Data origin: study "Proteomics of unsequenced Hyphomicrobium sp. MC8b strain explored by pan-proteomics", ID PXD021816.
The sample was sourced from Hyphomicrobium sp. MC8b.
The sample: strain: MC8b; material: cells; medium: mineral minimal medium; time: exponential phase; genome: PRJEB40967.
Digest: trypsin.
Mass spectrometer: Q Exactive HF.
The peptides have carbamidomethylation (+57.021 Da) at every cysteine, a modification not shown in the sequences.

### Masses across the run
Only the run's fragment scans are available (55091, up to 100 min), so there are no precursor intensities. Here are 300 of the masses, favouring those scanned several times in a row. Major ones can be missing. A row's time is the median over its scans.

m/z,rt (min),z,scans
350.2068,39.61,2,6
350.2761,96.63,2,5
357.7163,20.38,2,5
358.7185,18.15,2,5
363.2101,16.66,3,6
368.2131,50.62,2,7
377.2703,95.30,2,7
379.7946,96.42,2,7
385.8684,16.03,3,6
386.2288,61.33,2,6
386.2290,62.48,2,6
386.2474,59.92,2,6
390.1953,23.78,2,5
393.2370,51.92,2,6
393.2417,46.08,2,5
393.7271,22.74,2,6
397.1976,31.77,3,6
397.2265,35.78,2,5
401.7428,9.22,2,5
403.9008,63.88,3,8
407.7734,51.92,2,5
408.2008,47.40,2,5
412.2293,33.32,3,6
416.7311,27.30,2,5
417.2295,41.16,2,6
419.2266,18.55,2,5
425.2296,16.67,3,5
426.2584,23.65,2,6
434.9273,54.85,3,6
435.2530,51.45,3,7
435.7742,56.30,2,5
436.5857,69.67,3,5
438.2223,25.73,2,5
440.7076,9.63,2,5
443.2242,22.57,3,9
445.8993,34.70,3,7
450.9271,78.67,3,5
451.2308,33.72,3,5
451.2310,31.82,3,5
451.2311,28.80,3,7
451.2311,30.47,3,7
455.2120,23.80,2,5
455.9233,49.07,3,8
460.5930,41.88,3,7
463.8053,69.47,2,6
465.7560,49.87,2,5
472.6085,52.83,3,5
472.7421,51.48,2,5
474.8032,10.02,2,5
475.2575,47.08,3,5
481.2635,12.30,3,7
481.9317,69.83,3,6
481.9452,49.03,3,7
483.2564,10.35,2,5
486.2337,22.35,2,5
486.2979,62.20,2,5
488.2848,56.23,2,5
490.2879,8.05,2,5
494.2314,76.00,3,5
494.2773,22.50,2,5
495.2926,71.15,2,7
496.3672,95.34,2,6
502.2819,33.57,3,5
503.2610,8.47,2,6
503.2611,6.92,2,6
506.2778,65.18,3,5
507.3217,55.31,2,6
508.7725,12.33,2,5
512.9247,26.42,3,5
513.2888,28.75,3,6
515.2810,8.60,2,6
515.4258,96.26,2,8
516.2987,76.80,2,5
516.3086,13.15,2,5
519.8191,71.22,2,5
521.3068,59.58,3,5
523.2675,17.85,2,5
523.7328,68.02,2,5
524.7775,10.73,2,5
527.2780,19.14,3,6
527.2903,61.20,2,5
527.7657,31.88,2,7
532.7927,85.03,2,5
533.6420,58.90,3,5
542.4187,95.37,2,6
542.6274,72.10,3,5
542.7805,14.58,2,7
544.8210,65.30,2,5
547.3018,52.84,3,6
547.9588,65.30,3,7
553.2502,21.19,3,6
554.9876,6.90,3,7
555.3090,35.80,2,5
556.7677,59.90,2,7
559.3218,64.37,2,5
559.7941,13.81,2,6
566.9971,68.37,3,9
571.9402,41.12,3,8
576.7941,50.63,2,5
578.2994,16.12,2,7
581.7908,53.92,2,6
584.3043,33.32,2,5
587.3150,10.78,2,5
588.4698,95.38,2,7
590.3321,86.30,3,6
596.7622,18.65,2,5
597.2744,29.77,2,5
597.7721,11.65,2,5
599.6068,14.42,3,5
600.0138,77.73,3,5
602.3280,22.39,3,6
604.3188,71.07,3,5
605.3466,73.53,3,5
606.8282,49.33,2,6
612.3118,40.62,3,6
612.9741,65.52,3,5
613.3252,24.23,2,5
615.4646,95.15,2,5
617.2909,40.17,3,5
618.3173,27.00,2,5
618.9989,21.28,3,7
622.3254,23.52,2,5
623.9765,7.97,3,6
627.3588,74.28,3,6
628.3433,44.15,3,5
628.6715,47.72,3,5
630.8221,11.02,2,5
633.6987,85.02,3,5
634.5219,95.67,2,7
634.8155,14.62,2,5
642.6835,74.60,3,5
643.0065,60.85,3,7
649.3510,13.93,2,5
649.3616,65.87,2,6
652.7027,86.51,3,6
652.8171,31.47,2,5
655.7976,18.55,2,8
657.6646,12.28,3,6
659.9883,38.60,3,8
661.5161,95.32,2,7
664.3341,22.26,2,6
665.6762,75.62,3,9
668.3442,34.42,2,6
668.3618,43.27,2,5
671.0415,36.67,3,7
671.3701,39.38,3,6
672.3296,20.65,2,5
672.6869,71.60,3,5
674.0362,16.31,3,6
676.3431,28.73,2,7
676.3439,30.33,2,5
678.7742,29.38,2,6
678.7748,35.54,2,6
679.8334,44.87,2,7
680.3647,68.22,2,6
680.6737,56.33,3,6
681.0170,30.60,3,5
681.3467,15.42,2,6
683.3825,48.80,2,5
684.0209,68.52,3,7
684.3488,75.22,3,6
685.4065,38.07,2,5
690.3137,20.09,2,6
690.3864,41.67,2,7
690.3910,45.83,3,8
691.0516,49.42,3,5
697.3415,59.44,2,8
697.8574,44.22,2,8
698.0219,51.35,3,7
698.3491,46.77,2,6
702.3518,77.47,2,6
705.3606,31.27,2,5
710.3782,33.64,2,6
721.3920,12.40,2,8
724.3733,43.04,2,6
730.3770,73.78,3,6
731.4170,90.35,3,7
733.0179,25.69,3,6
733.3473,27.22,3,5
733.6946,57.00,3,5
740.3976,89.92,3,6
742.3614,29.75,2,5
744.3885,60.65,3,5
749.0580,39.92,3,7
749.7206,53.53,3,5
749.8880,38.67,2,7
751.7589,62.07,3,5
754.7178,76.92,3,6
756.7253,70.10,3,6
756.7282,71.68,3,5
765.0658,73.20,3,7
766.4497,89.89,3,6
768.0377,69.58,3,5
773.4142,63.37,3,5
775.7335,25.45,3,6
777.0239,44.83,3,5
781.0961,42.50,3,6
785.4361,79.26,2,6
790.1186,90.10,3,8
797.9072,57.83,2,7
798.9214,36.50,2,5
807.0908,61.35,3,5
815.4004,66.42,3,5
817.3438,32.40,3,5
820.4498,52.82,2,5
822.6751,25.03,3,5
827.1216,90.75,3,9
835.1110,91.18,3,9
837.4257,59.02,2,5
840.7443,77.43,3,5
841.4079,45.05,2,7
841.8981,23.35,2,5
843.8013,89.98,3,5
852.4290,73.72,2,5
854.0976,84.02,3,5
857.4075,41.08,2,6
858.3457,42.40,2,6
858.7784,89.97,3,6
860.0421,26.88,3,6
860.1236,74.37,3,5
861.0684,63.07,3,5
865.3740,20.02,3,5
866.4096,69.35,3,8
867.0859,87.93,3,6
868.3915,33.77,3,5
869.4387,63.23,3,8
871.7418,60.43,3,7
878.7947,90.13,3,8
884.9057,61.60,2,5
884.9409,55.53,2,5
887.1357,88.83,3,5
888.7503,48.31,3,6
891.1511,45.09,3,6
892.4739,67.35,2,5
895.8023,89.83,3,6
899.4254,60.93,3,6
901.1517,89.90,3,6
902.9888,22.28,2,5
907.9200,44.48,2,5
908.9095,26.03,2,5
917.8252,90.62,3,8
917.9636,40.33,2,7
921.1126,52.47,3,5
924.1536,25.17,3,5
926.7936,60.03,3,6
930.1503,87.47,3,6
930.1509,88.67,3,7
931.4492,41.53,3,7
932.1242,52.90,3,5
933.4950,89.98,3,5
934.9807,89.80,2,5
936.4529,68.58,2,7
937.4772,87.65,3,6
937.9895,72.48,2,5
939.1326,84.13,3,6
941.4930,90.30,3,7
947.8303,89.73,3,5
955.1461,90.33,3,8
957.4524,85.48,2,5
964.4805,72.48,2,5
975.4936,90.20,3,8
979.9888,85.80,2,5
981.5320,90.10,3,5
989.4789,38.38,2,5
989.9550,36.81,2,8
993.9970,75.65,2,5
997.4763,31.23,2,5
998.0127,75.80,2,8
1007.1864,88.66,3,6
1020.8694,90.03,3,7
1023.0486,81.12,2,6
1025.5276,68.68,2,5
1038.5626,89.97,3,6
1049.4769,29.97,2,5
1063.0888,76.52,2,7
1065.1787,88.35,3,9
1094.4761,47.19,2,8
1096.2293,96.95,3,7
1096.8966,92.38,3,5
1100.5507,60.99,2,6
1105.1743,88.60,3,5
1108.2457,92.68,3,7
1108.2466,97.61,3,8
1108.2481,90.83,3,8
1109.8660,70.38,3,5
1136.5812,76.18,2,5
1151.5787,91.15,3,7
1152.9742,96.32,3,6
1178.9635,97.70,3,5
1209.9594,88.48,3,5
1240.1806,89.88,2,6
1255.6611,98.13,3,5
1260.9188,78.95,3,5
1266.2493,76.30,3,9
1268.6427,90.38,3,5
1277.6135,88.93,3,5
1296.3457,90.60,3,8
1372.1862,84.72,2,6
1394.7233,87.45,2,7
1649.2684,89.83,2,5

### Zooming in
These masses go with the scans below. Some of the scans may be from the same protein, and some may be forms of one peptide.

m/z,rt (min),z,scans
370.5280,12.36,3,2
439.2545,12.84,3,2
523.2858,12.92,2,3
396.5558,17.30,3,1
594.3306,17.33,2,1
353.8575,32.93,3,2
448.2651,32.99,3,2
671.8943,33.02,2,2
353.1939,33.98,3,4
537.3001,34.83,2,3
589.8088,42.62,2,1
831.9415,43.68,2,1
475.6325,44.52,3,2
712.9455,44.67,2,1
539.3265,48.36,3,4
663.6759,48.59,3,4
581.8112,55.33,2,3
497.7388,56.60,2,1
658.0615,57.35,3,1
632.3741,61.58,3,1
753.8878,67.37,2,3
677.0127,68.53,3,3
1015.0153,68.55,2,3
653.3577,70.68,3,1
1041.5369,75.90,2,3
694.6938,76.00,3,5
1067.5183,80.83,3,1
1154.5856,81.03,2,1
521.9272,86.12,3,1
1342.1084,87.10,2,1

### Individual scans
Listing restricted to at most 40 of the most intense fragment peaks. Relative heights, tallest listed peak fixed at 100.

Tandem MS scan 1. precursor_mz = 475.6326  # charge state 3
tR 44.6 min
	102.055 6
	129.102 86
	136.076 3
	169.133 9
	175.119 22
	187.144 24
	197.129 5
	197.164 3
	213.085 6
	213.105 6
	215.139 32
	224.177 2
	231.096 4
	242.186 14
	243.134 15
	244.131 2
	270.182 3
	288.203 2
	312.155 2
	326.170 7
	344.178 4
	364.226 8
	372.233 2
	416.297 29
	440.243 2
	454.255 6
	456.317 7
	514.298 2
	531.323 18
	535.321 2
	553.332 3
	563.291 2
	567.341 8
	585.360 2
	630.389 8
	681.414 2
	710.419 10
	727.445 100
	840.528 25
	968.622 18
Peptide: IETIKIPVDKIR, very high
Source protein: Polyribonucleotide nucleotidyltransferase (pnp, A0A1I7NTK7, Hyphomicrobium facile)
Identified fragments:
mz,ion
102.055,E immonium
169.133,int(PV-28)
175.119,y1
197.129,int(PV)
213.085,int(ET-18)
215.139,a2
231.096,int(ET)
242.186,int(IK)
243.134,b2
244.131,int(DK)
288.203,y2
312.155,int(PVD)
326.170,b3-18
344.178,b3
364.226,y6^2+
416.297,y3
456.317,int(TIKI)
514.298,y4-17
531.323,y4
553.332,int(PVDKI)
585.360,b5
630.389,y5
681.414,b6-17
710.419,y6-17
727.445,y6
840.528,y7
968.622,y8

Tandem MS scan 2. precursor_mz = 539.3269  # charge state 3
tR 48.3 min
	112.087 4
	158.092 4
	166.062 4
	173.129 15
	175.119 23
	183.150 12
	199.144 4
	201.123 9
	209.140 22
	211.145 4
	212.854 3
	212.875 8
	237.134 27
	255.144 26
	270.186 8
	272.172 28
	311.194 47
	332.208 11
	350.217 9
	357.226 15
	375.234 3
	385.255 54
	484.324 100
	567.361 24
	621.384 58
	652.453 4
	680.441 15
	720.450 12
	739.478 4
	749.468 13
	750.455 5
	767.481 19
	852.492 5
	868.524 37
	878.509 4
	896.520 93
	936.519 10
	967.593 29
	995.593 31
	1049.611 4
Peptide: TVRPILSEVHVLPR, very high
Source protein: Polyribonucleotide nucleotidyltransferase (pnp, A0A1I7NTK7, Hyphomicrobium facile)
Identified fragments:
mz,ion
112.087,R-17 immonium
158.092,y1-17
173.129,a2
175.119,y1
183.150,int(PI-28)
201.123,b2
209.140,int(VH-28)
211.145,int(PI)
237.134,int(VH)
255.144,y2-17
272.172,y2
311.194,y5^2+
350.217,int(HVL)
357.226,b3
375.234,b7-18^2+
385.255,y3
484.324,y4
567.361,b5
621.384,y5
652.453,a6
680.441,b6
720.450,y6
739.478,a7
749.468,b7-18
750.455,b7-17
767.481,b7
868.524,a8
878.509,b8-18
896.520,b8
936.519,y8
967.593,a9
995.593,b9
1049.611,y9

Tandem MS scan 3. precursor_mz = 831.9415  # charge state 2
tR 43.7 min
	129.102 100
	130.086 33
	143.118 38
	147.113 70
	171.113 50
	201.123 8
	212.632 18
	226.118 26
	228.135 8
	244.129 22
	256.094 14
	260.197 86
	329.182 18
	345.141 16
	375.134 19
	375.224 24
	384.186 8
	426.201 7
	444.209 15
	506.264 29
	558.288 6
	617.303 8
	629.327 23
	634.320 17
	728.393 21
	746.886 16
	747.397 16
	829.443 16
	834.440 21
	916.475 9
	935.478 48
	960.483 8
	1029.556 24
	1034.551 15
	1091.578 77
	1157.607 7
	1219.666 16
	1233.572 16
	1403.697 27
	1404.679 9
Peptide: VAGTDKGVTSLQMDIK, very high
Source protein: Polyribonucleotide nucleotidyltransferase (pnp, A0A1I7NTK7, Hyphomicrobium facile)
Identified fragments:
mz,ion
129.102,y1-18
130.086,y1-17
143.118,a2
147.113,y1
171.113,b2
201.123,int(VT)
228.135,b3
244.129,int(DK)
260.197,y2
329.182,b4
345.141,int(AGTD)
375.134,int(QMD)
375.224,y3
426.201,b5-18
444.209,b5
506.264,y4
617.303,y5-17
629.327,b7
634.320,y5
728.393,b8
746.886,y14^2+
747.397,y6
829.443,b9
834.440,y7
916.475,b10
935.478,y8
1029.556,b11
1034.551,y9
1091.578,y10
1157.607,b12
1219.666,y11
1403.697,b14

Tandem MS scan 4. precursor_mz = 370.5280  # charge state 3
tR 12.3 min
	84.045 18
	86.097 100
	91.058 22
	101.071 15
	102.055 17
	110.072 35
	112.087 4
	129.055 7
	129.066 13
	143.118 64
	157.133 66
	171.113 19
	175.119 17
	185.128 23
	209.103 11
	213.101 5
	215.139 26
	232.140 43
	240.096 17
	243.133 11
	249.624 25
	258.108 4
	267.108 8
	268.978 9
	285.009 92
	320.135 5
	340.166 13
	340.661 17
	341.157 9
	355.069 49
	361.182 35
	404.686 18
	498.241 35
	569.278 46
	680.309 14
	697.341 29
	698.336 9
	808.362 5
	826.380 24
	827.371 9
Peptide: no peptide assigned

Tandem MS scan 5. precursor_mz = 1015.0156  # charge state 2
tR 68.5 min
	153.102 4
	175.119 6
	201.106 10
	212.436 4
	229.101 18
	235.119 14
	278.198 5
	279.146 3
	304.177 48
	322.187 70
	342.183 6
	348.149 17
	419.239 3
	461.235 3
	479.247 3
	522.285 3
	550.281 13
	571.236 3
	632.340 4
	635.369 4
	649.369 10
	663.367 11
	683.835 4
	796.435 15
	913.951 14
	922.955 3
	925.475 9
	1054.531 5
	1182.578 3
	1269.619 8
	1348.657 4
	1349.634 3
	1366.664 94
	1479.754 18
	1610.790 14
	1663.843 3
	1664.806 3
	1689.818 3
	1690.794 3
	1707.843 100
Peptide: not identified

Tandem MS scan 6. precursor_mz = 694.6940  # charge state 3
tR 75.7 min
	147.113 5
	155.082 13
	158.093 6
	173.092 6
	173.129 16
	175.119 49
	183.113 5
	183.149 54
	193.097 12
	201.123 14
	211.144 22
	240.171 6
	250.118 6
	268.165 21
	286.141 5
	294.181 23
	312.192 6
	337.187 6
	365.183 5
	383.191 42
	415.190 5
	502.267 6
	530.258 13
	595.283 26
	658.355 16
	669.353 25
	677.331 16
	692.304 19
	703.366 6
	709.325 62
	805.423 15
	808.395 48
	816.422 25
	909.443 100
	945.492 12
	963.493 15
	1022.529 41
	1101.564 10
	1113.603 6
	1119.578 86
Peptide: SAKPGIDFFPLTVNYQER, very high
Source protein: Polyribonucleotide nucleotidyltransferase (pnp, A0A1I7NTK7, Hyphomicrobium facile)
Identified fragments:
mz,ion
155.082,int(PG)
158.093,y1-17
173.129,int(TV-28)
175.119,y1
183.113,int(TV-18)
183.149,int(PL-28)
201.123,int(TV)
211.144,int(PL)
268.165,int(PGI)
286.141,int(GID)
294.181,int(PLT-18)
312.192,int(PLT)
383.191,int(PGID)
415.190,y3-17
530.258,int(PGIDF)
595.283,y4
669.353,b7
677.331,int(PGIDFF)
692.304,y5-17
709.325,y5
808.395,y6
816.422,b8
909.443,y7
963.493,b9
1022.529,y8
1101.564,y9-18
1119.578,y9

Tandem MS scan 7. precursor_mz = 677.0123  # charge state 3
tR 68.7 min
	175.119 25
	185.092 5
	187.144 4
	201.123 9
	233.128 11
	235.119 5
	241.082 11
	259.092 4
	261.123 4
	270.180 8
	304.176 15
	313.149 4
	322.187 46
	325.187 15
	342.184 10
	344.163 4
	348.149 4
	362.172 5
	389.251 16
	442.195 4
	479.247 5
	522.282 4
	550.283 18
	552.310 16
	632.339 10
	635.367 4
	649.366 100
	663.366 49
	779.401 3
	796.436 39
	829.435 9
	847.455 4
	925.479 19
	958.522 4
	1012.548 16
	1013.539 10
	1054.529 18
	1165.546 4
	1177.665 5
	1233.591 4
Peptide: no peptide assigned

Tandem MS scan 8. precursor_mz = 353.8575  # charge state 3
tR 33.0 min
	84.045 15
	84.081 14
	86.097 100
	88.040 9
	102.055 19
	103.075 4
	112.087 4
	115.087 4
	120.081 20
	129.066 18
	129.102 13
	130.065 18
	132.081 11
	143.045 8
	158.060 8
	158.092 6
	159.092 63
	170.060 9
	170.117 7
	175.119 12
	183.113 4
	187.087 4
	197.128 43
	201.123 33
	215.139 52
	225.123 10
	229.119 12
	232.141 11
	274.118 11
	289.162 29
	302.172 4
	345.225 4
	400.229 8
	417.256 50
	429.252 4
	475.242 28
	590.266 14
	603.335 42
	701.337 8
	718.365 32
Peptide: VEIDWGGRK, very high
Source protein: Polyribonucleotide nucleotidyltransferase (pnp, A0A1I7NTK7, Hyphomicrobium facile)
Identified fragments:
mz,ion
84.045,E-18 immonium
84.081,K-17 immonium
86.097,L/I immonium
88.040,D immonium
102.055,E immonium
112.087,R-17 immonium
129.102,y1-18
159.092,W immonium
201.123,a2
229.119,b2
302.172,y5^2+
400.229,y4-17
417.256,y4
603.335,y5
701.337,y6-17
718.365,y6

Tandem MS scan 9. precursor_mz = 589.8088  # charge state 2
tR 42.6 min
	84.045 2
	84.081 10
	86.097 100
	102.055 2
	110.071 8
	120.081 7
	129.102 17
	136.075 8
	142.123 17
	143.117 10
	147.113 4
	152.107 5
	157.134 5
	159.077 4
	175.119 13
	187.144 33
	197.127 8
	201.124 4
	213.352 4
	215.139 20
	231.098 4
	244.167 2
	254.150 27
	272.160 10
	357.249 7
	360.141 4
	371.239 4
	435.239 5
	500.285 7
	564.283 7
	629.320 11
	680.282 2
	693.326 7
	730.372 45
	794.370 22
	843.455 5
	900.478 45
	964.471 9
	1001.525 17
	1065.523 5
Peptide: ITGITEEIM[+15.9949]R, very high
Source protein: Polyribonucleotide nucleotidyltransferase (pnp, A0A1I7NTK7, Hyphomicrobium facile)
Identified fragments:
mz,ion
84.045,E-18 immonium
86.097,L/I immonium
102.055,E immonium
159.077,int(TG)
175.119,y1
187.144,a2
197.127,b2-18
215.139,b2
231.098,int(TE)
244.167,a3
254.150,b3-18
272.160,b3
360.141,int(TEE)
371.239,y3-64
435.239,y3
500.285,y4-64
564.283,y4
629.320,y5-64
693.326,y5
730.372,y6-64
794.370,y6
843.455,y7-64
900.478,y8-64
964.471,y8
1001.525,y9-64
1065.523,y9

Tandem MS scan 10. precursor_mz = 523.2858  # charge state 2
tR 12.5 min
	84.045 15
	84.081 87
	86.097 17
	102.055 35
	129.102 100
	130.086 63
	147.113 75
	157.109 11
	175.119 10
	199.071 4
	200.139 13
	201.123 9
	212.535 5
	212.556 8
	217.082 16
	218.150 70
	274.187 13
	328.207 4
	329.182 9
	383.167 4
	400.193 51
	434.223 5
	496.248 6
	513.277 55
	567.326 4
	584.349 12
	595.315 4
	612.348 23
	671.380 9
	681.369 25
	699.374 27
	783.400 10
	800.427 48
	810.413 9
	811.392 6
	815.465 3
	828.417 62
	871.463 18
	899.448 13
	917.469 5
Peptide: RQDLVSQ[+0.9840]AK, very high
Source protein: Polyribonucleotide nucleotidyltransferase (pnp, A0A1I7NTK7, Hyphomicrobium facile)
Identified fragments:
mz,ion
84.045,Q-17 immonium
84.081,K-17 immonium
86.097,L/I immonium
129.102,y1-18
130.086,y1-17
147.113,y1
199.071,int(SQ[+0.9840]-18)
200.139,y2-18
201.123,y2-17
217.082,int(SQ[+0.9840])
218.150,y2
329.182,y3-18
383.167,b3-17
400.193,b3
434.223,y4
496.248,b4-17
513.277,b4
584.349,a5
595.315,b5-17
612.348,b5
671.380,a6
681.369,b6-18
699.374,b6
800.427,a7
810.413,b7-18
811.392,b7-17
828.417,b7
871.463,a8
899.448,b8

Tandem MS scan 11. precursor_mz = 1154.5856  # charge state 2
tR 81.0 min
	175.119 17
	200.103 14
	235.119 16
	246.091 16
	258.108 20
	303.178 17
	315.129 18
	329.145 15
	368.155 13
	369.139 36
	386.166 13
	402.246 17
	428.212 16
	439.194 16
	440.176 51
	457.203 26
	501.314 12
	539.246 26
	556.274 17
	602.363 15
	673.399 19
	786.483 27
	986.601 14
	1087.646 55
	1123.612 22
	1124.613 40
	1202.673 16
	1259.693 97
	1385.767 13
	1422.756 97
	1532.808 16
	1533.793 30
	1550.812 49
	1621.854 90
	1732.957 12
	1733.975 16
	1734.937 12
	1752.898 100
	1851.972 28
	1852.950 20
Peptide: QADAAVMAQYGDTTVLATVVGAR, very high
Source protein: Polyribonucleotide nucleotidyltransferase (pnp, A0A1I7NTK7, Hyphomicrobium facile)
Identified fragments:
mz,ion
175.119,y1
200.103,b2
258.108,int(ADA)
303.178,y3
315.129,b3
329.145,int(ADAA)
368.155,b4-18
369.139,b4-17
386.166,b4
402.246,y4
439.194,b5-18
440.176,b5-17
457.203,b5
501.314,y5
539.246,b6-17
556.274,b6
602.363,y6
673.399,y7
786.483,y8
986.601,y10
1087.646,y11
1202.673,y12
1259.693,y13
1422.756,y14
1532.808,y15-18
1533.793,y15-17
1550.812,y15
1621.854,y16
1752.898,y17
1851.972,y18

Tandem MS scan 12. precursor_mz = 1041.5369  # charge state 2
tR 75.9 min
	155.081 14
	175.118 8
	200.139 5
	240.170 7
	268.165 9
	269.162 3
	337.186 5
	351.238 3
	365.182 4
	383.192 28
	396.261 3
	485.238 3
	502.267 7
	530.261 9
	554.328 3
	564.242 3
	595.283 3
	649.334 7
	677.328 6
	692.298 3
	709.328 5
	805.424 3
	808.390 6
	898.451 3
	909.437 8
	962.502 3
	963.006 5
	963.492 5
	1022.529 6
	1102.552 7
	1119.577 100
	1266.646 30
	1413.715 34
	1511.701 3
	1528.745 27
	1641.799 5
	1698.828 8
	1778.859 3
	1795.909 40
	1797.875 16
The same neutral mass as scan 6, at another charge and at about the same time. The peaks in common include that scan's b9, y1, y4, y5, y6, y7, y8 and y9.
Peptide: SAKPGIDFFPLTVNYQER, very high
Source protein: Polyribonucleotide nucleotidyltransferase (pnp, A0A1I7NTK7, Hyphomicrobium facile)
Identified fragments:
mz,ion
155.081,int(PG)
175.118,y1
200.139,int(AK)
268.165,int(PGI)
269.162,b3-18
383.192,int(PGID)
396.261,int(KPGI)
530.261,int(PGIDF)
554.328,b6
595.283,y4
677.328,int(PGIDFF)
692.298,y5-17
709.328,y5
808.390,y6
898.451,y15^2+
909.437,y7
962.502,y16^2+
963.006,y16^2+ iso1
963.492,b9
1022.529,y8
1102.552,y9-17
1119.577,y9
1266.646,y10
1413.715,y11
1511.701,y12-17
1528.745,y12
1698.828,y14
1778.859,y15-17
1795.909,y15

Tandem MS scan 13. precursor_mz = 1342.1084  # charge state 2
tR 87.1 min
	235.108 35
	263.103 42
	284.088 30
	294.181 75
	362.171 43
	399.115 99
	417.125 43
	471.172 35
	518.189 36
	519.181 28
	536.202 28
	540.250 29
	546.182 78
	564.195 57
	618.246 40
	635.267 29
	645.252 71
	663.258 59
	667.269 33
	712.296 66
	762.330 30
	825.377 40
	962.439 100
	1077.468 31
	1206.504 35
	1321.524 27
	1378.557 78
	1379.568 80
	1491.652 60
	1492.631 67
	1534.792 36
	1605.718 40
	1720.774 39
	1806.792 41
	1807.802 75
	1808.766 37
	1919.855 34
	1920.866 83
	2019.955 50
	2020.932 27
Peptide: EGDDFVVLSDILGDEDHLGDMDFK as its M+2 isotope, very high
Source protein: a variant or close relative of Polyribonucleotide nucleotidyltransferase (pnp, A0A1I7NTK7, Hyphomicrobium facile)
Identified fragments:
mz,ion
235.108,int(DF-28)
263.103,int(DF)
284.088,b3-18
294.181,y2
362.171,int(DFV)
399.115,b4-18
417.125,b4
536.202,a5
540.250,y4
546.182,b5-18
564.195,b5
635.267,a6
645.252,b6-18
663.258,b6
712.296,y6
762.330,b7
825.377,y7
962.439,b9
1077.468,b10
1206.504,y10
1321.524,y11
1378.557,y12
1379.568,y12 iso1
1491.652,y13
1806.792,y16
1807.802,y16 iso1
1919.855,y17
1920.866,y17 iso1

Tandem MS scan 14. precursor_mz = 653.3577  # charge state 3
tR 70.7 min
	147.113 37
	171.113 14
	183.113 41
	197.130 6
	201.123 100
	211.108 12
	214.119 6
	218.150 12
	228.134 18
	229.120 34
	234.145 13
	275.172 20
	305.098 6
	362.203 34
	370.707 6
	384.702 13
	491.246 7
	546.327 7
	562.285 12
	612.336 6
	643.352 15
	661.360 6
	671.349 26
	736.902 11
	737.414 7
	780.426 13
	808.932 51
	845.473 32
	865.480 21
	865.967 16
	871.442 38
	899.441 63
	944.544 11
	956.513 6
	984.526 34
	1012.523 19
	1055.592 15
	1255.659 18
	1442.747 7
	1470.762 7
Peptide: EVIGSGGSVIREIVAESGAK, very high
Source protein: Polyribonucleotide nucleotidyltransferase (pnp, A0A1I7NTK7, Hyphomicrobium facile)
Identified fragments:
mz,ion
147.113,y1
171.113,int(IG)
201.123,a2
211.108,b2-18
218.150,y2
229.120,b2
275.172,y3
362.203,y4
491.246,y5
562.285,y6
643.352,y7-18
661.360,y7
736.902,y15^2+
780.426,y16^2+
808.932,y17^2+
865.480,y18^2+
1055.592,b11

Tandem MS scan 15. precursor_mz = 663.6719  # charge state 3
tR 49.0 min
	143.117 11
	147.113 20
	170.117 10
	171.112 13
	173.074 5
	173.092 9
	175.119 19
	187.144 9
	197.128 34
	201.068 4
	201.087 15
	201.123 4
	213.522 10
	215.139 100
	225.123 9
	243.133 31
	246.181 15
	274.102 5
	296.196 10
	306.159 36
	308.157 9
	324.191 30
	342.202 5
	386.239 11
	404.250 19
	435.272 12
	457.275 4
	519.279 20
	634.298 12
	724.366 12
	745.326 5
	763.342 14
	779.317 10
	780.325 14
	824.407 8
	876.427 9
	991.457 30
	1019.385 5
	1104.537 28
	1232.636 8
Peptide: EIVAESGAKIDIEDDGTVK, very high
Source protein: Polyribonucleotide nucleotidyltransferase (pnp, A0A1I7NTK7, Hyphomicrobium facile)
Identified fragments:
mz,ion
143.117,int(VA-28)
147.113,y1
171.112,int(VA)
173.092,int(AE-28)
201.087,int(AE)
201.123,int(TV)
215.139,a2
225.123,b2-18
243.133,b2
246.181,y2
274.102,int(ESG)
324.191,b3-18
342.202,b3
386.239,y4-18
404.250,y4
519.279,y5
634.298,y6
724.366,y14^2+
763.342,y7
824.407,y16^2+
876.427,y8
991.457,y9
1104.537,y10
1232.636,y11

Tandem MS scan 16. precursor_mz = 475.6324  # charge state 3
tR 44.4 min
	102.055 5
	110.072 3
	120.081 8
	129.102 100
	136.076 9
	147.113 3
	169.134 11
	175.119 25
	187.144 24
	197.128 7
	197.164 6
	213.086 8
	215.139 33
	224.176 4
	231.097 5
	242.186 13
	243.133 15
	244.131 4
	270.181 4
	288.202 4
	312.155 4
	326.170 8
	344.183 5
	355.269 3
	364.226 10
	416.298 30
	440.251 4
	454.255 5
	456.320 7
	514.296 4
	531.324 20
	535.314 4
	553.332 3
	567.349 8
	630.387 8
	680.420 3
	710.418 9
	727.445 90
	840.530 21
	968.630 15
Same precursor as scan 1 and at about the same time. Shared peaks include scan 1's y2, y3, y4, y5, y6, y6^2+, y7 and y8.
Peptide: IETIKIPVDKIR, very high
Source protein: Polyribonucleotide nucleotidyltransferase (pnp, A0A1I7NTK7, Hyphomicrobium facile)
Identified fragments:
mz,ion
102.055,E immonium
169.134,int(PV-28)
175.119,y1
197.128,int(PV)
213.086,int(ET-18)
215.139,a2
231.097,int(ET)
242.186,int(IK)
243.133,b2
244.131,int(DK)
288.202,y2
312.155,int(PVD)
326.170,b3-18
344.183,b3
355.269,int(IKI)
364.226,y6^2+
416.298,y3
440.251,int(PVDK)
456.320,int(TIKI)
514.296,y4-17
531.324,y4
553.332,int(PVDKI)
567.349,b5-18
630.387,y5
710.418,y6-17
727.445,y6
840.530,y7
968.630,y8

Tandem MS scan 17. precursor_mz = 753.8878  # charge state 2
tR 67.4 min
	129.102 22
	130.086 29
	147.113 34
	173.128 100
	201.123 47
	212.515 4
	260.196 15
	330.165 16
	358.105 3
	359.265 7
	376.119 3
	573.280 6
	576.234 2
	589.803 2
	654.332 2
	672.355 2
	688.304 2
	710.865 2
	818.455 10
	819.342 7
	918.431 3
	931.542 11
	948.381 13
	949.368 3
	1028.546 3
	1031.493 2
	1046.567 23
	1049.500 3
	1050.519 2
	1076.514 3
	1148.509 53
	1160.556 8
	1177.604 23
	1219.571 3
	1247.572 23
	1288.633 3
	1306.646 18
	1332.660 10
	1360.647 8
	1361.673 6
Peptide: SLEMDIMRGDVLK, very high
Source protein: Polyribonucleotide nucleotidyltransferase (pnp, A0A1I7NTK7, Hyphomicrobium facile)
Identified fragments:
mz,ion
129.102,y1-18
130.086,y1-17
147.113,y1
173.128,a2
201.123,b2
260.196,y2
330.165,b3
358.105,int(EMD-18)
359.265,y3
376.119,int(EMD)
576.234,b5
818.455,y7
931.542,y8
1028.546,y9-18
1046.567,y9
1148.509,b10
1177.604,y10
1247.572,b11
1288.633,y11-18
1306.646,y11
1332.660,a12
1360.647,b12

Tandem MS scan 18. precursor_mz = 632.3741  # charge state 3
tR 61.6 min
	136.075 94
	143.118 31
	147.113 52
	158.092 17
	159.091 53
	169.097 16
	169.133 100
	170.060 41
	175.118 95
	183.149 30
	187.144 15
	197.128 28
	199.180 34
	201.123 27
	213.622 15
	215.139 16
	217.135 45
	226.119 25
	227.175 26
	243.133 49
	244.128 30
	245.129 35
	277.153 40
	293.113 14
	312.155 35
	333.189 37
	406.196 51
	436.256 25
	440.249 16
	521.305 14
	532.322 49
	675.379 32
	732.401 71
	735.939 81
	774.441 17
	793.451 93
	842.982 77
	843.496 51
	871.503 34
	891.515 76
Peptide: IPVDKIREVIGSGGSVIR, high
Source protein: Polyribonucleotide nucleotidyltransferase (pnp, A0A1I7NTK7, Hyphomicrobium facile)
Identified fragments:
mz,ion
158.092,y1-17
175.118,y1
183.149,a2
226.119,int(GSV-18)
244.128,int(GSV)
312.155,int(PVD)
440.249,int(PVDK)
675.379,y7
732.401,y8
735.939,y14^2+
793.451,y15^2+
842.982,y16^2+
891.515,y17^2+

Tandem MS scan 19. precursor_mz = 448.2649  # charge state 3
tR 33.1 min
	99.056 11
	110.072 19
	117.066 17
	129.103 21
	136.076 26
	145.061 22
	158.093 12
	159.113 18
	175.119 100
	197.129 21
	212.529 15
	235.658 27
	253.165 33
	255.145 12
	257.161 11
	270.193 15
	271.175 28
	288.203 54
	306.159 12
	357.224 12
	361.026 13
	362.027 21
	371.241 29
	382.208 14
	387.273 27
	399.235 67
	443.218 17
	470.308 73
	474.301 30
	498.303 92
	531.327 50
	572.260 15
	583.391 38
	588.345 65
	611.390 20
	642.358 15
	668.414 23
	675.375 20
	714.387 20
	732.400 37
Against scan 18, this peptide measures about 552.33 Da lighter. The peaks in common include scan 18's y1, y7 and y8.
Peptide: IREVIGSGGSVIR, very high
Source protein: Polyribonucleotide nucleotidyltransferase (pnp, A0A1I7NTK7, Hyphomicrobium facile)
Identified fragments:
mz,ion
117.066,int(GS-28)
145.061,int(GS)
158.093,y1-17
175.119,y1
253.165,b2-17
257.161,y5-18^2+
270.193,b2
271.175,y2-17
288.203,y2
371.241,a3
382.208,b3-17
387.273,y3
399.235,b3
470.308,a4
474.301,y4
498.303,b4
531.327,y5
583.391,a5
588.345,y6
611.390,b5
668.414,b6
675.375,y7
714.387,y8-18
732.400,y8

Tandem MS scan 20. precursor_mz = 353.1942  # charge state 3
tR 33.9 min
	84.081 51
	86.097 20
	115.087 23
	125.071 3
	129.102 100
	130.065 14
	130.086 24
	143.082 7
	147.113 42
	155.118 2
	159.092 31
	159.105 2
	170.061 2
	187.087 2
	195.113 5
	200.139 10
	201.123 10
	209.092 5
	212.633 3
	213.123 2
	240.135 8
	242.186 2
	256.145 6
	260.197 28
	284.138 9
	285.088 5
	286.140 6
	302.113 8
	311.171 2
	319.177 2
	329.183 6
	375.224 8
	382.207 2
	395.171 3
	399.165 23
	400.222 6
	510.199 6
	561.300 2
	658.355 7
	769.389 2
Peptide: AAKEPWDIK, very high
Source protein: Polyribonucleotide nucleotidyltransferase (pnp, A0A1I7NTK7, Hyphomicrobium facile)
Identified fragments:
mz,ion
84.081,K-17 immonium
86.097,L/I immonium
115.087,a2
125.071,b2-18
129.102,y1-18
130.086,y1-17
143.082,b2
147.113,y1
159.092,W immonium
200.139,int(AK)
240.135,b5-18^2+
242.186,y2-18
256.145,int(PW-28)
260.197,y2
284.138,int(PW)
302.113,int(WD)
311.171,int(AKE-18)
329.183,int(AKE)
375.224,y3
382.207,b4-18
399.165,int(PWD)
400.222,b4
561.300,y4
658.355,y5
769.389,y6-18

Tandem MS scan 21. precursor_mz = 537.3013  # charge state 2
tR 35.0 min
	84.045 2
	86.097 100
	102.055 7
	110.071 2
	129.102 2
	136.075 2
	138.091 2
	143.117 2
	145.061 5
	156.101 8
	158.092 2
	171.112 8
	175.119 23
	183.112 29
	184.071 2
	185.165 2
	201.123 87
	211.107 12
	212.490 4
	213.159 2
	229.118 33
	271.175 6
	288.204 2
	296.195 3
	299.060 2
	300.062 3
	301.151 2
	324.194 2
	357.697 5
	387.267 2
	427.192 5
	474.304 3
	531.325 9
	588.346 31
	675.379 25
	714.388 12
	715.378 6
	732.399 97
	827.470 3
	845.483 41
Compared with scan 19, this peptide measures about 269.18 Da lighter. Shared peaks include that scan's y1, y2, y3, y4, y5, y6, y7 and y8. Moved by the same mass: that scan's b4 to 229.118 (b2 here).
Peptide: EVIGSGGSVIR, very high
Source protein: Polyribonucleotide nucleotidyltransferase (pnp, A0A1I7NTK7, Hyphomicrobium facile)
Identified fragments:
mz,ion
84.045,E-18 immonium
86.097,L/I immonium
102.055,a1
143.117,int(IG-28)
145.061,int(GS)
158.092,y1-17
171.112,int(IG)
175.119,y1
185.165,int(VI-28)
201.123,a2
211.107,b2-18
213.159,int(VI)
229.118,b2
271.175,y2-17
288.204,y2
301.151,int(GGSV)
324.194,b3-18
357.697,y8-18^2+
387.267,y3
474.304,y4
531.325,y5
588.346,y6
675.379,y7
714.388,y8-18
715.378,y8-17
732.399,y8
827.470,y9-18
845.483,y9

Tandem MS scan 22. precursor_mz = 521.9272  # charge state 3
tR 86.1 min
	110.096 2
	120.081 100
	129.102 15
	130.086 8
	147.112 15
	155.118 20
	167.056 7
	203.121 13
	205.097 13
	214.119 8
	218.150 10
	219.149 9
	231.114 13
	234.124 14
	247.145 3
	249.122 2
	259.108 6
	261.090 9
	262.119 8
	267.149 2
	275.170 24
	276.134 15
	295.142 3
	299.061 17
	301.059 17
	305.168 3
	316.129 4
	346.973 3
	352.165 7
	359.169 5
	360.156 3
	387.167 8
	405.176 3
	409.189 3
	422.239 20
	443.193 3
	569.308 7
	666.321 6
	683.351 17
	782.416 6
Peptide: VMEFGAFVNFFGAK, very high
Source protein: a variant or close relative of Polyribonucleotide nucleotidyltransferase (pnp, A0A1I7NTK7, Hyphomicrobium facile)
Identified fragments:
mz,ion
120.081,F immonium
129.102,y1-18
130.086,y1-17
147.112,y1
203.121,a2
205.097,int(FG)
214.119,int(VN)
218.150,y2
219.149,int(FV-28)
231.114,b2
234.124,int(NF-28)
247.145,int(FV)
261.090,int(ME)
262.119,int(NF)
267.149,int(FF-28)
275.170,y3
276.134,int(FGA)
295.142,int(FF)
352.165,int(FFG)
360.156,b3
405.176,int(EFGA)
409.189,int(NFF)
422.239,y4
569.308,y5
666.321,y6-17
683.351,y6
782.416,y7

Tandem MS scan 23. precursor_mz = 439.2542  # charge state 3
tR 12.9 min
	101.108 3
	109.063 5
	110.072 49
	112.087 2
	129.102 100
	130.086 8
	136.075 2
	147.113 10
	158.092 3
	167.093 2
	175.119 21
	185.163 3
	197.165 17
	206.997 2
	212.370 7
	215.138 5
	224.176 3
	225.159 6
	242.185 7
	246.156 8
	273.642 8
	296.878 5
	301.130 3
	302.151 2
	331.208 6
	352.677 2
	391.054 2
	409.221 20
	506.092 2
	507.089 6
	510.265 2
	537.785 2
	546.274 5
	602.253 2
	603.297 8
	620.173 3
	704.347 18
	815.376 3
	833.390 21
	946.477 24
Peptide: KLKLETGHYAR, very high
Source protein: Polyribonucleotide nucleotidyltransferase (pnp, A0A1I7NTK7, Hyphomicrobium facile)
Identified fragments:
mz,ion
101.108,a1
110.072,H immonium
112.087,R-17 immonium
136.075,Y immonium
158.092,y1-17
175.119,y1
224.176,b2-18
225.159,b2-17
242.185,b2
246.156,y2
273.642,y4^2+
301.130,int(HY)
302.151,y5^2+
352.677,y6^2+
409.221,y3
537.785,y9^2+
546.274,y4
603.297,y5
704.347,y6
815.376,y7-18
833.390,y7
946.477,y8

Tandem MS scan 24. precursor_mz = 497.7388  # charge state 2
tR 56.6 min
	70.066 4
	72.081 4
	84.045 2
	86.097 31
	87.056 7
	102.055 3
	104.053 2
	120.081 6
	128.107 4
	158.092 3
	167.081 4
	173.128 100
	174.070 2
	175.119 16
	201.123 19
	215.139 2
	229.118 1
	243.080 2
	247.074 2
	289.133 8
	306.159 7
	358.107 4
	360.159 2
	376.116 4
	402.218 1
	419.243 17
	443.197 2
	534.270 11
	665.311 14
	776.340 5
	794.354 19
Relative to scan 17, the neutral mass is about 512.30 Da lighter. The peaks in common include scan 17's b2. Moved by the same mass: that scan's y7 to 306.159 (y2 here), y8 to 419.243 (y3 here), y9 to 534.270 (y4 here), y10 to 665.311 (y5 here), y11 to 794.354 (y6 here).
Peptide: SLEMDIMR, very high
Source protein: Polyribonucleotide nucleotidyltransferase (pnp, A0A1I7NTK7, Hyphomicrobium facile)
Identified fragments:
mz,ion
84.045,E-18 immonium
86.097,L/I immonium
102.055,E immonium
104.053,M immonium
158.092,y1-17
173.128,a2
175.119,y1
201.123,b2
229.118,int(DI)
247.074,int(MD)
289.133,y2-17
306.159,y2
358.107,int(EMD-18)
360.159,int(MDI)
376.116,int(EMD)
402.218,y3-17
419.243,y3
443.197,b4-18
534.270,y4
665.311,y5
776.340,y6-18
794.354,y6

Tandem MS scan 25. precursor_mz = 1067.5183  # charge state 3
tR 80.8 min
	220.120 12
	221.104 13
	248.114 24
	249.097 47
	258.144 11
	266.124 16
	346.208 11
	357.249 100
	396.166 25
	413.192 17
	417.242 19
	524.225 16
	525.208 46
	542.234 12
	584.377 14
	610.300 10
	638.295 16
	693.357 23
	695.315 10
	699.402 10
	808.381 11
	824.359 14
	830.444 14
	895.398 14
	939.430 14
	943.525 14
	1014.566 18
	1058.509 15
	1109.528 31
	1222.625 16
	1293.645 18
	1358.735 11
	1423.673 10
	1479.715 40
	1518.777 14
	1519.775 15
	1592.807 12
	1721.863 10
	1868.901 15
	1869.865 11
Peptide: VVSEITESN[+0.9840]GSSSMATVCGSSLALMDAGVPLK as its M+2 isotope, low / VVSEITESNGSSSMATVCGSSLALMDAGVPLK as its M+3 isotope, very low
A deamidated peptide is hard to tell from a heavier isotope of the unmodified one.
Source protein: a variant or close relative of Polyribonucleotide nucleotidyltransferase (pnp, A0A1I7NTK7, Hyphomicrobium facile)
Identified fragments for the leading candidate:
mz,ion
357.249,y3
584.377,y6
699.402,y7
830.444,y8
943.525,y9
1014.566,y10
1358.735,y14
1518.777,y15
1519.775,y15 iso1

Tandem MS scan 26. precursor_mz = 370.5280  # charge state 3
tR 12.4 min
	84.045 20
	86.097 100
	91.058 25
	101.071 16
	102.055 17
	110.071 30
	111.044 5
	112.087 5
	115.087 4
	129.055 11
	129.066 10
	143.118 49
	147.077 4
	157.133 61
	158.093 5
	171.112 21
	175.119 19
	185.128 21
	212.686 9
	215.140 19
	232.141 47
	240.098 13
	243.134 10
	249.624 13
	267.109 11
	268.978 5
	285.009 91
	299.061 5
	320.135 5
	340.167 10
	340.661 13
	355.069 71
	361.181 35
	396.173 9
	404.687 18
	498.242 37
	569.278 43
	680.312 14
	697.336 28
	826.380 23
Peptide: no confident match

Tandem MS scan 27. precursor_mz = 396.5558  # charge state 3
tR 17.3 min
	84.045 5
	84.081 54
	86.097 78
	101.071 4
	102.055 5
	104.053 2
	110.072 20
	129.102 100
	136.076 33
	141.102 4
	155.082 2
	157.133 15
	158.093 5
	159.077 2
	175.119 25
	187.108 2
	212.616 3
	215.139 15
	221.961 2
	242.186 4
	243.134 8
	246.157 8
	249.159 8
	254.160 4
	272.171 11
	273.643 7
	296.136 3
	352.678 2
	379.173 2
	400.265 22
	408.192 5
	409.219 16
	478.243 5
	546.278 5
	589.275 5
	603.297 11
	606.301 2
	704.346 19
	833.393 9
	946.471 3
Relative to scan 23, the neutral mass is about 128.10 Da lighter. Recurring here: that scan's y3, y4, y4^2+, y5, y6, y6^2+, y7 and y8.
Peptide: LKLETGHYAR, very high
Source protein: Polyribonucleotide nucleotidyltransferase (pnp, A0A1I7NTK7, Hyphomicrobium facile)
Identified fragments:
mz,ion
84.045,E-18 immonium
84.081,K-17 immonium
86.097,L/I immonium
102.055,E immonium
110.072,H immonium
136.076,Y immonium
158.093,y1-17
159.077,int(TG)
175.119,y1
215.139,int(LE-28)
242.186,b2
243.134,int(LE)
246.157,y2
273.643,y4^2+
296.136,int(TGH)
352.678,y6^2+
408.192,y7-18^2+
409.219,y3
546.278,y4
603.297,y5
704.346,y6
833.393,y7
946.471,y8

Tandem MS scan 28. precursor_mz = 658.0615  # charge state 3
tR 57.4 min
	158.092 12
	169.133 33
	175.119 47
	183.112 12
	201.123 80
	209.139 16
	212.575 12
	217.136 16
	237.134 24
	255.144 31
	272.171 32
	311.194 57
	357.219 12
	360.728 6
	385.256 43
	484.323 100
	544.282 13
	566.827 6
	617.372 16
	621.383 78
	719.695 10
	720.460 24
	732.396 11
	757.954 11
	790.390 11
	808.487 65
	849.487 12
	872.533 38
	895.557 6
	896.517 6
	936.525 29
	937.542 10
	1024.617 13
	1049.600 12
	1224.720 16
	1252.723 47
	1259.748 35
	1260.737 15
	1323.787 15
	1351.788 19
Relative to scan 2, this peptide measures about 356.20 Da heavier. Recurring here: that scan's y2, y3, y4, y5, y5^2+, y6, y8 and y9. Moved by the same mass: scan 2's b8 to 1252.723 (b11 here), b9 to 1351.788 (b12 here).
Peptide: DLKTVRPILSEVHVLPR, very high
Source protein: Polyribonucleotide nucleotidyltransferase (pnp, A0A1I7NTK7, Hyphomicrobium facile)
Identified fragments:
mz,ion
158.092,y1-17
175.119,y1
201.123,a2
209.139,int(VH-28)
237.134,int(VH)
255.144,y2-17
272.171,y2
311.194,y5^2+
357.219,b3
360.728,y6^2+
385.256,y3
484.323,y4
621.383,y5
720.460,y6
757.954,y13^2+
808.487,y14^2+
849.487,y7
872.533,y15^2+
936.525,y8
1049.600,y9
1252.723,b11
1259.748,y11
1351.788,b12

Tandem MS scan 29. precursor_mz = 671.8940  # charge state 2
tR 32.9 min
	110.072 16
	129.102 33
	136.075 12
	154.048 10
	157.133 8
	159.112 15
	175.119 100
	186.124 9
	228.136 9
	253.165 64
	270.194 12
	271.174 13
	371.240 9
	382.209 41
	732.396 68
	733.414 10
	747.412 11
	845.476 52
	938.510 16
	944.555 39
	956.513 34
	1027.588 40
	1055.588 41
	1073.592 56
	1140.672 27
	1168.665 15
The same neutral mass as scan 19, at another charge and at about the same time. The peaks in common include scan 19's b2, y1 and y8.
Peptide: IREVIGSGGSVIR, very high
Source protein: Polyribonucleotide nucleotidyltransferase (pnp, A0A1I7NTK7, Hyphomicrobium facile)
Identified fragments:
mz,ion
175.119,y1
253.165,b2-17
270.194,b2
271.174,y2-17
371.240,a3
382.209,b3-17
732.396,y8
845.476,y9
938.510,b10-18
944.555,y10
956.513,b10
1027.588,a11
1055.588,b11
1073.592,y11
1140.672,a12
1168.665,b12

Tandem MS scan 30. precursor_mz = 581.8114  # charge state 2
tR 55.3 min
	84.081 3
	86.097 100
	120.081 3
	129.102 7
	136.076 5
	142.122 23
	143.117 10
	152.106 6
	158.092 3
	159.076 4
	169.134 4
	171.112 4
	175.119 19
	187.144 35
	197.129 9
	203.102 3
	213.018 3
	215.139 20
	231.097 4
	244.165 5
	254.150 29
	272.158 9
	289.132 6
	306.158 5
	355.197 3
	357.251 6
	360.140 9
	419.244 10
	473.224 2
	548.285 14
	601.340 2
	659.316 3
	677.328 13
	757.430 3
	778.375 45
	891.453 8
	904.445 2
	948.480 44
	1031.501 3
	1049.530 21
Against scan 9, the neutral mass is about 15.99 Da lighter. Recurring here: that scan's b2, b3 and y1. Moved by the same mass: scan 9's y3 to 419.244, y4 to 548.285, y5 to 677.328, y6 to 778.375, y8 to 948.480.
Peptide: ITGITEEIMR, very high
Source protein: Polyribonucleotide nucleotidyltransferase (pnp, A0A1I7NTK7, Hyphomicrobium facile)
Identified fragments:
mz,ion
86.097,L/I immonium
143.117,int(GI-28)
158.092,y1-17
159.076,int(TG)
171.112,int(GI)
175.119,y1
187.144,a2
197.129,b2-18
203.102,int(TE-28)
215.139,b2
231.097,int(TE)
244.165,a3
254.150,b3-18
272.158,b3
289.132,y2-17
306.158,y2
360.140,int(TEE)
419.244,y3
473.224,int(ITEE)
548.285,y4
659.316,y5-18
677.328,y5
778.375,y6
891.453,y7
948.480,y8
1049.530,y9

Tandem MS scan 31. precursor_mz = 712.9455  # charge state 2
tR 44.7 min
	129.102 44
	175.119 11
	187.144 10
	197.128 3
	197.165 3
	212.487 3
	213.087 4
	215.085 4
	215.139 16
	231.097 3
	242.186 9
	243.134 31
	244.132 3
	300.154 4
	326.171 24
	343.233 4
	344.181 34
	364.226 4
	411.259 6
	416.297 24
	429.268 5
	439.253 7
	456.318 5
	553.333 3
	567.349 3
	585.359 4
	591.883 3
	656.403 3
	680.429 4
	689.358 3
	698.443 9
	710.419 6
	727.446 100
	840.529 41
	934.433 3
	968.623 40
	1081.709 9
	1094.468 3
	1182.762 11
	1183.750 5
Same neutral mass as scan 1, at another charge and at about the same time. The peaks in common include scan 1's b3, b5, y1, y3, y6, y6^2+, y7 and y8.
Peptide: IETIKIPVDKIR, very high
Source protein: Polyribonucleotide nucleotidyltransferase (pnp, A0A1I7NTK7, Hyphomicrobium facile)
Identified fragments:
mz,ion
175.119,y1
197.128,int(PV)
213.087,int(ET-18)
215.139,a2
231.097,int(ET)
242.186,int(IK)
243.134,b2
326.171,b3-18
343.233,int(TIK)
344.181,b3
364.226,y6^2+
416.297,y3
439.253,b4-18
456.318,int(TIKI)
553.333,int(PVDKI)
567.349,b5-18
585.359,b5
591.883,y10^2+
656.403,y11^2+
680.429,b6-18
698.443,b6
710.419,y6-17
727.446,y6
840.529,y7
968.623,y8
1081.709,y9
1182.762,y10

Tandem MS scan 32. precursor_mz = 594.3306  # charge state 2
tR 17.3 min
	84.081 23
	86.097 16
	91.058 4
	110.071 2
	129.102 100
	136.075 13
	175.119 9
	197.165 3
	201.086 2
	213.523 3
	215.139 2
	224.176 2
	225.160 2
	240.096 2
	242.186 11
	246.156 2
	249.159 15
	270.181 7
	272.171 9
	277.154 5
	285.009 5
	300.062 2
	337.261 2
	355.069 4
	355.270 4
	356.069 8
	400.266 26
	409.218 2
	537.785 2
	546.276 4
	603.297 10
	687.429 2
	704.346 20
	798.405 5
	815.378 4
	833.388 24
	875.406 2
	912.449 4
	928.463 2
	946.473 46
The same neutral mass as scan 27, in a different charge state and at about the same time. The peaks in common include scan 27's y1, y2, y3, y4, y5, y6, y7 and y8.
Peptide: LKLETGHYAR, very high
Source protein: Polyribonucleotide nucleotidyltransferase (pnp, A0A1I7NTK7, Hyphomicrobium facile)
Identified fragments:
mz,ion
84.081,K-17 immonium
86.097,L/I immonium
110.071,H immonium
136.075,Y immonium
175.119,y1
224.176,b2-18
225.160,b2-17
242.186,b2
246.156,y2
337.261,b3-18
355.270,b3
409.218,y3
537.785,y9^2+
546.276,y4
603.297,y5
704.346,y6
815.378,y7-18
833.388,y7
928.463,y8-18
946.473,y8

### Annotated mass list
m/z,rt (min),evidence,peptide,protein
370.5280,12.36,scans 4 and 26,no label,-
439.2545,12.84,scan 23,KLKLETGHYAR,pnp
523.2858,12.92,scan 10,RQDLVSQ[+0.9840]AK,pnp
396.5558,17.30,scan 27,LKLETGHYAR,pnp
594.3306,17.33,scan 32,LKLETGHYAR,pnp
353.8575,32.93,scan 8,VEIDWGGRK,pnp
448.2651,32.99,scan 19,IREVIGSGGSVIR,pnp
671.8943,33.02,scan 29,IREVIGSGGSVIR,pnp
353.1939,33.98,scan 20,AAKEPWDIK,pnp
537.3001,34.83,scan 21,EVIGSGGSVIR,pnp
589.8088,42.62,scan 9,ITGITEEIM[+15.9949]R,pnp
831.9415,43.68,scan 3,VAGTDKGVTSLQMDIK,pnp
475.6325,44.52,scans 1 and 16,IETIKIPVDKIR,pnp
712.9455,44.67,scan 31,IETIKIPVDKIR,pnp
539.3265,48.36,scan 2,TVRPILSEVHVLPR,pnp
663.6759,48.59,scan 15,EIVAESGAKIDIEDDGTVK,pnp
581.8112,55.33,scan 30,ITGITEEIMR,pnp
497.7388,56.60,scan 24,SLEMDIMR,pnp
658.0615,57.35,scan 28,DLKTVRPILSEVHVLPR,pnp
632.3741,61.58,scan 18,IPVDKIREVIGSGGSVIR,pnp
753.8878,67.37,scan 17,SLEMDIMRGDVLK,pnp
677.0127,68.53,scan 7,no label,-
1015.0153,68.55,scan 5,no label,-
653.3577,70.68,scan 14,EVIGSGGSVIREIVAESGAK,pnp
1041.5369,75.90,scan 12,SAKPGIDFFPLTVNYQER,pnp
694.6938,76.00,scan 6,SAKPGIDFFPLTVNYQER,pnp
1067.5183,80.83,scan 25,VVSEITESN[+0.9840]GSSSMATVCGSSLALMDAGVPLK as its M+2 isotope (uncertain),a variant or close relative of pnp
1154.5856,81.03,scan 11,QADAAVMAQYGDTTVLATVVGAR,pnp
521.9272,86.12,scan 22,VMEFGAFVNFFGAK,a variant or close relative of pnp
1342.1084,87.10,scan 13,EGDDFVVLSDILGDEDHLGDMDFK as its M+2 isotope,a variant or close relative of pnp

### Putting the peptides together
- Scans 1, 2, 3, 6, 8, 9, 10, 11, 12, 13, 14, 15, 16, 17, 18, 19, 20, 21, 22, 23, 24, 25, 27, 28, 29, 30, 31 and 32: 22 peptides of Polyribonucleotide nucleotidyltransferase (pnp, A0A1I7NTK7, Hyphomicrobium facile) or of its close relatives.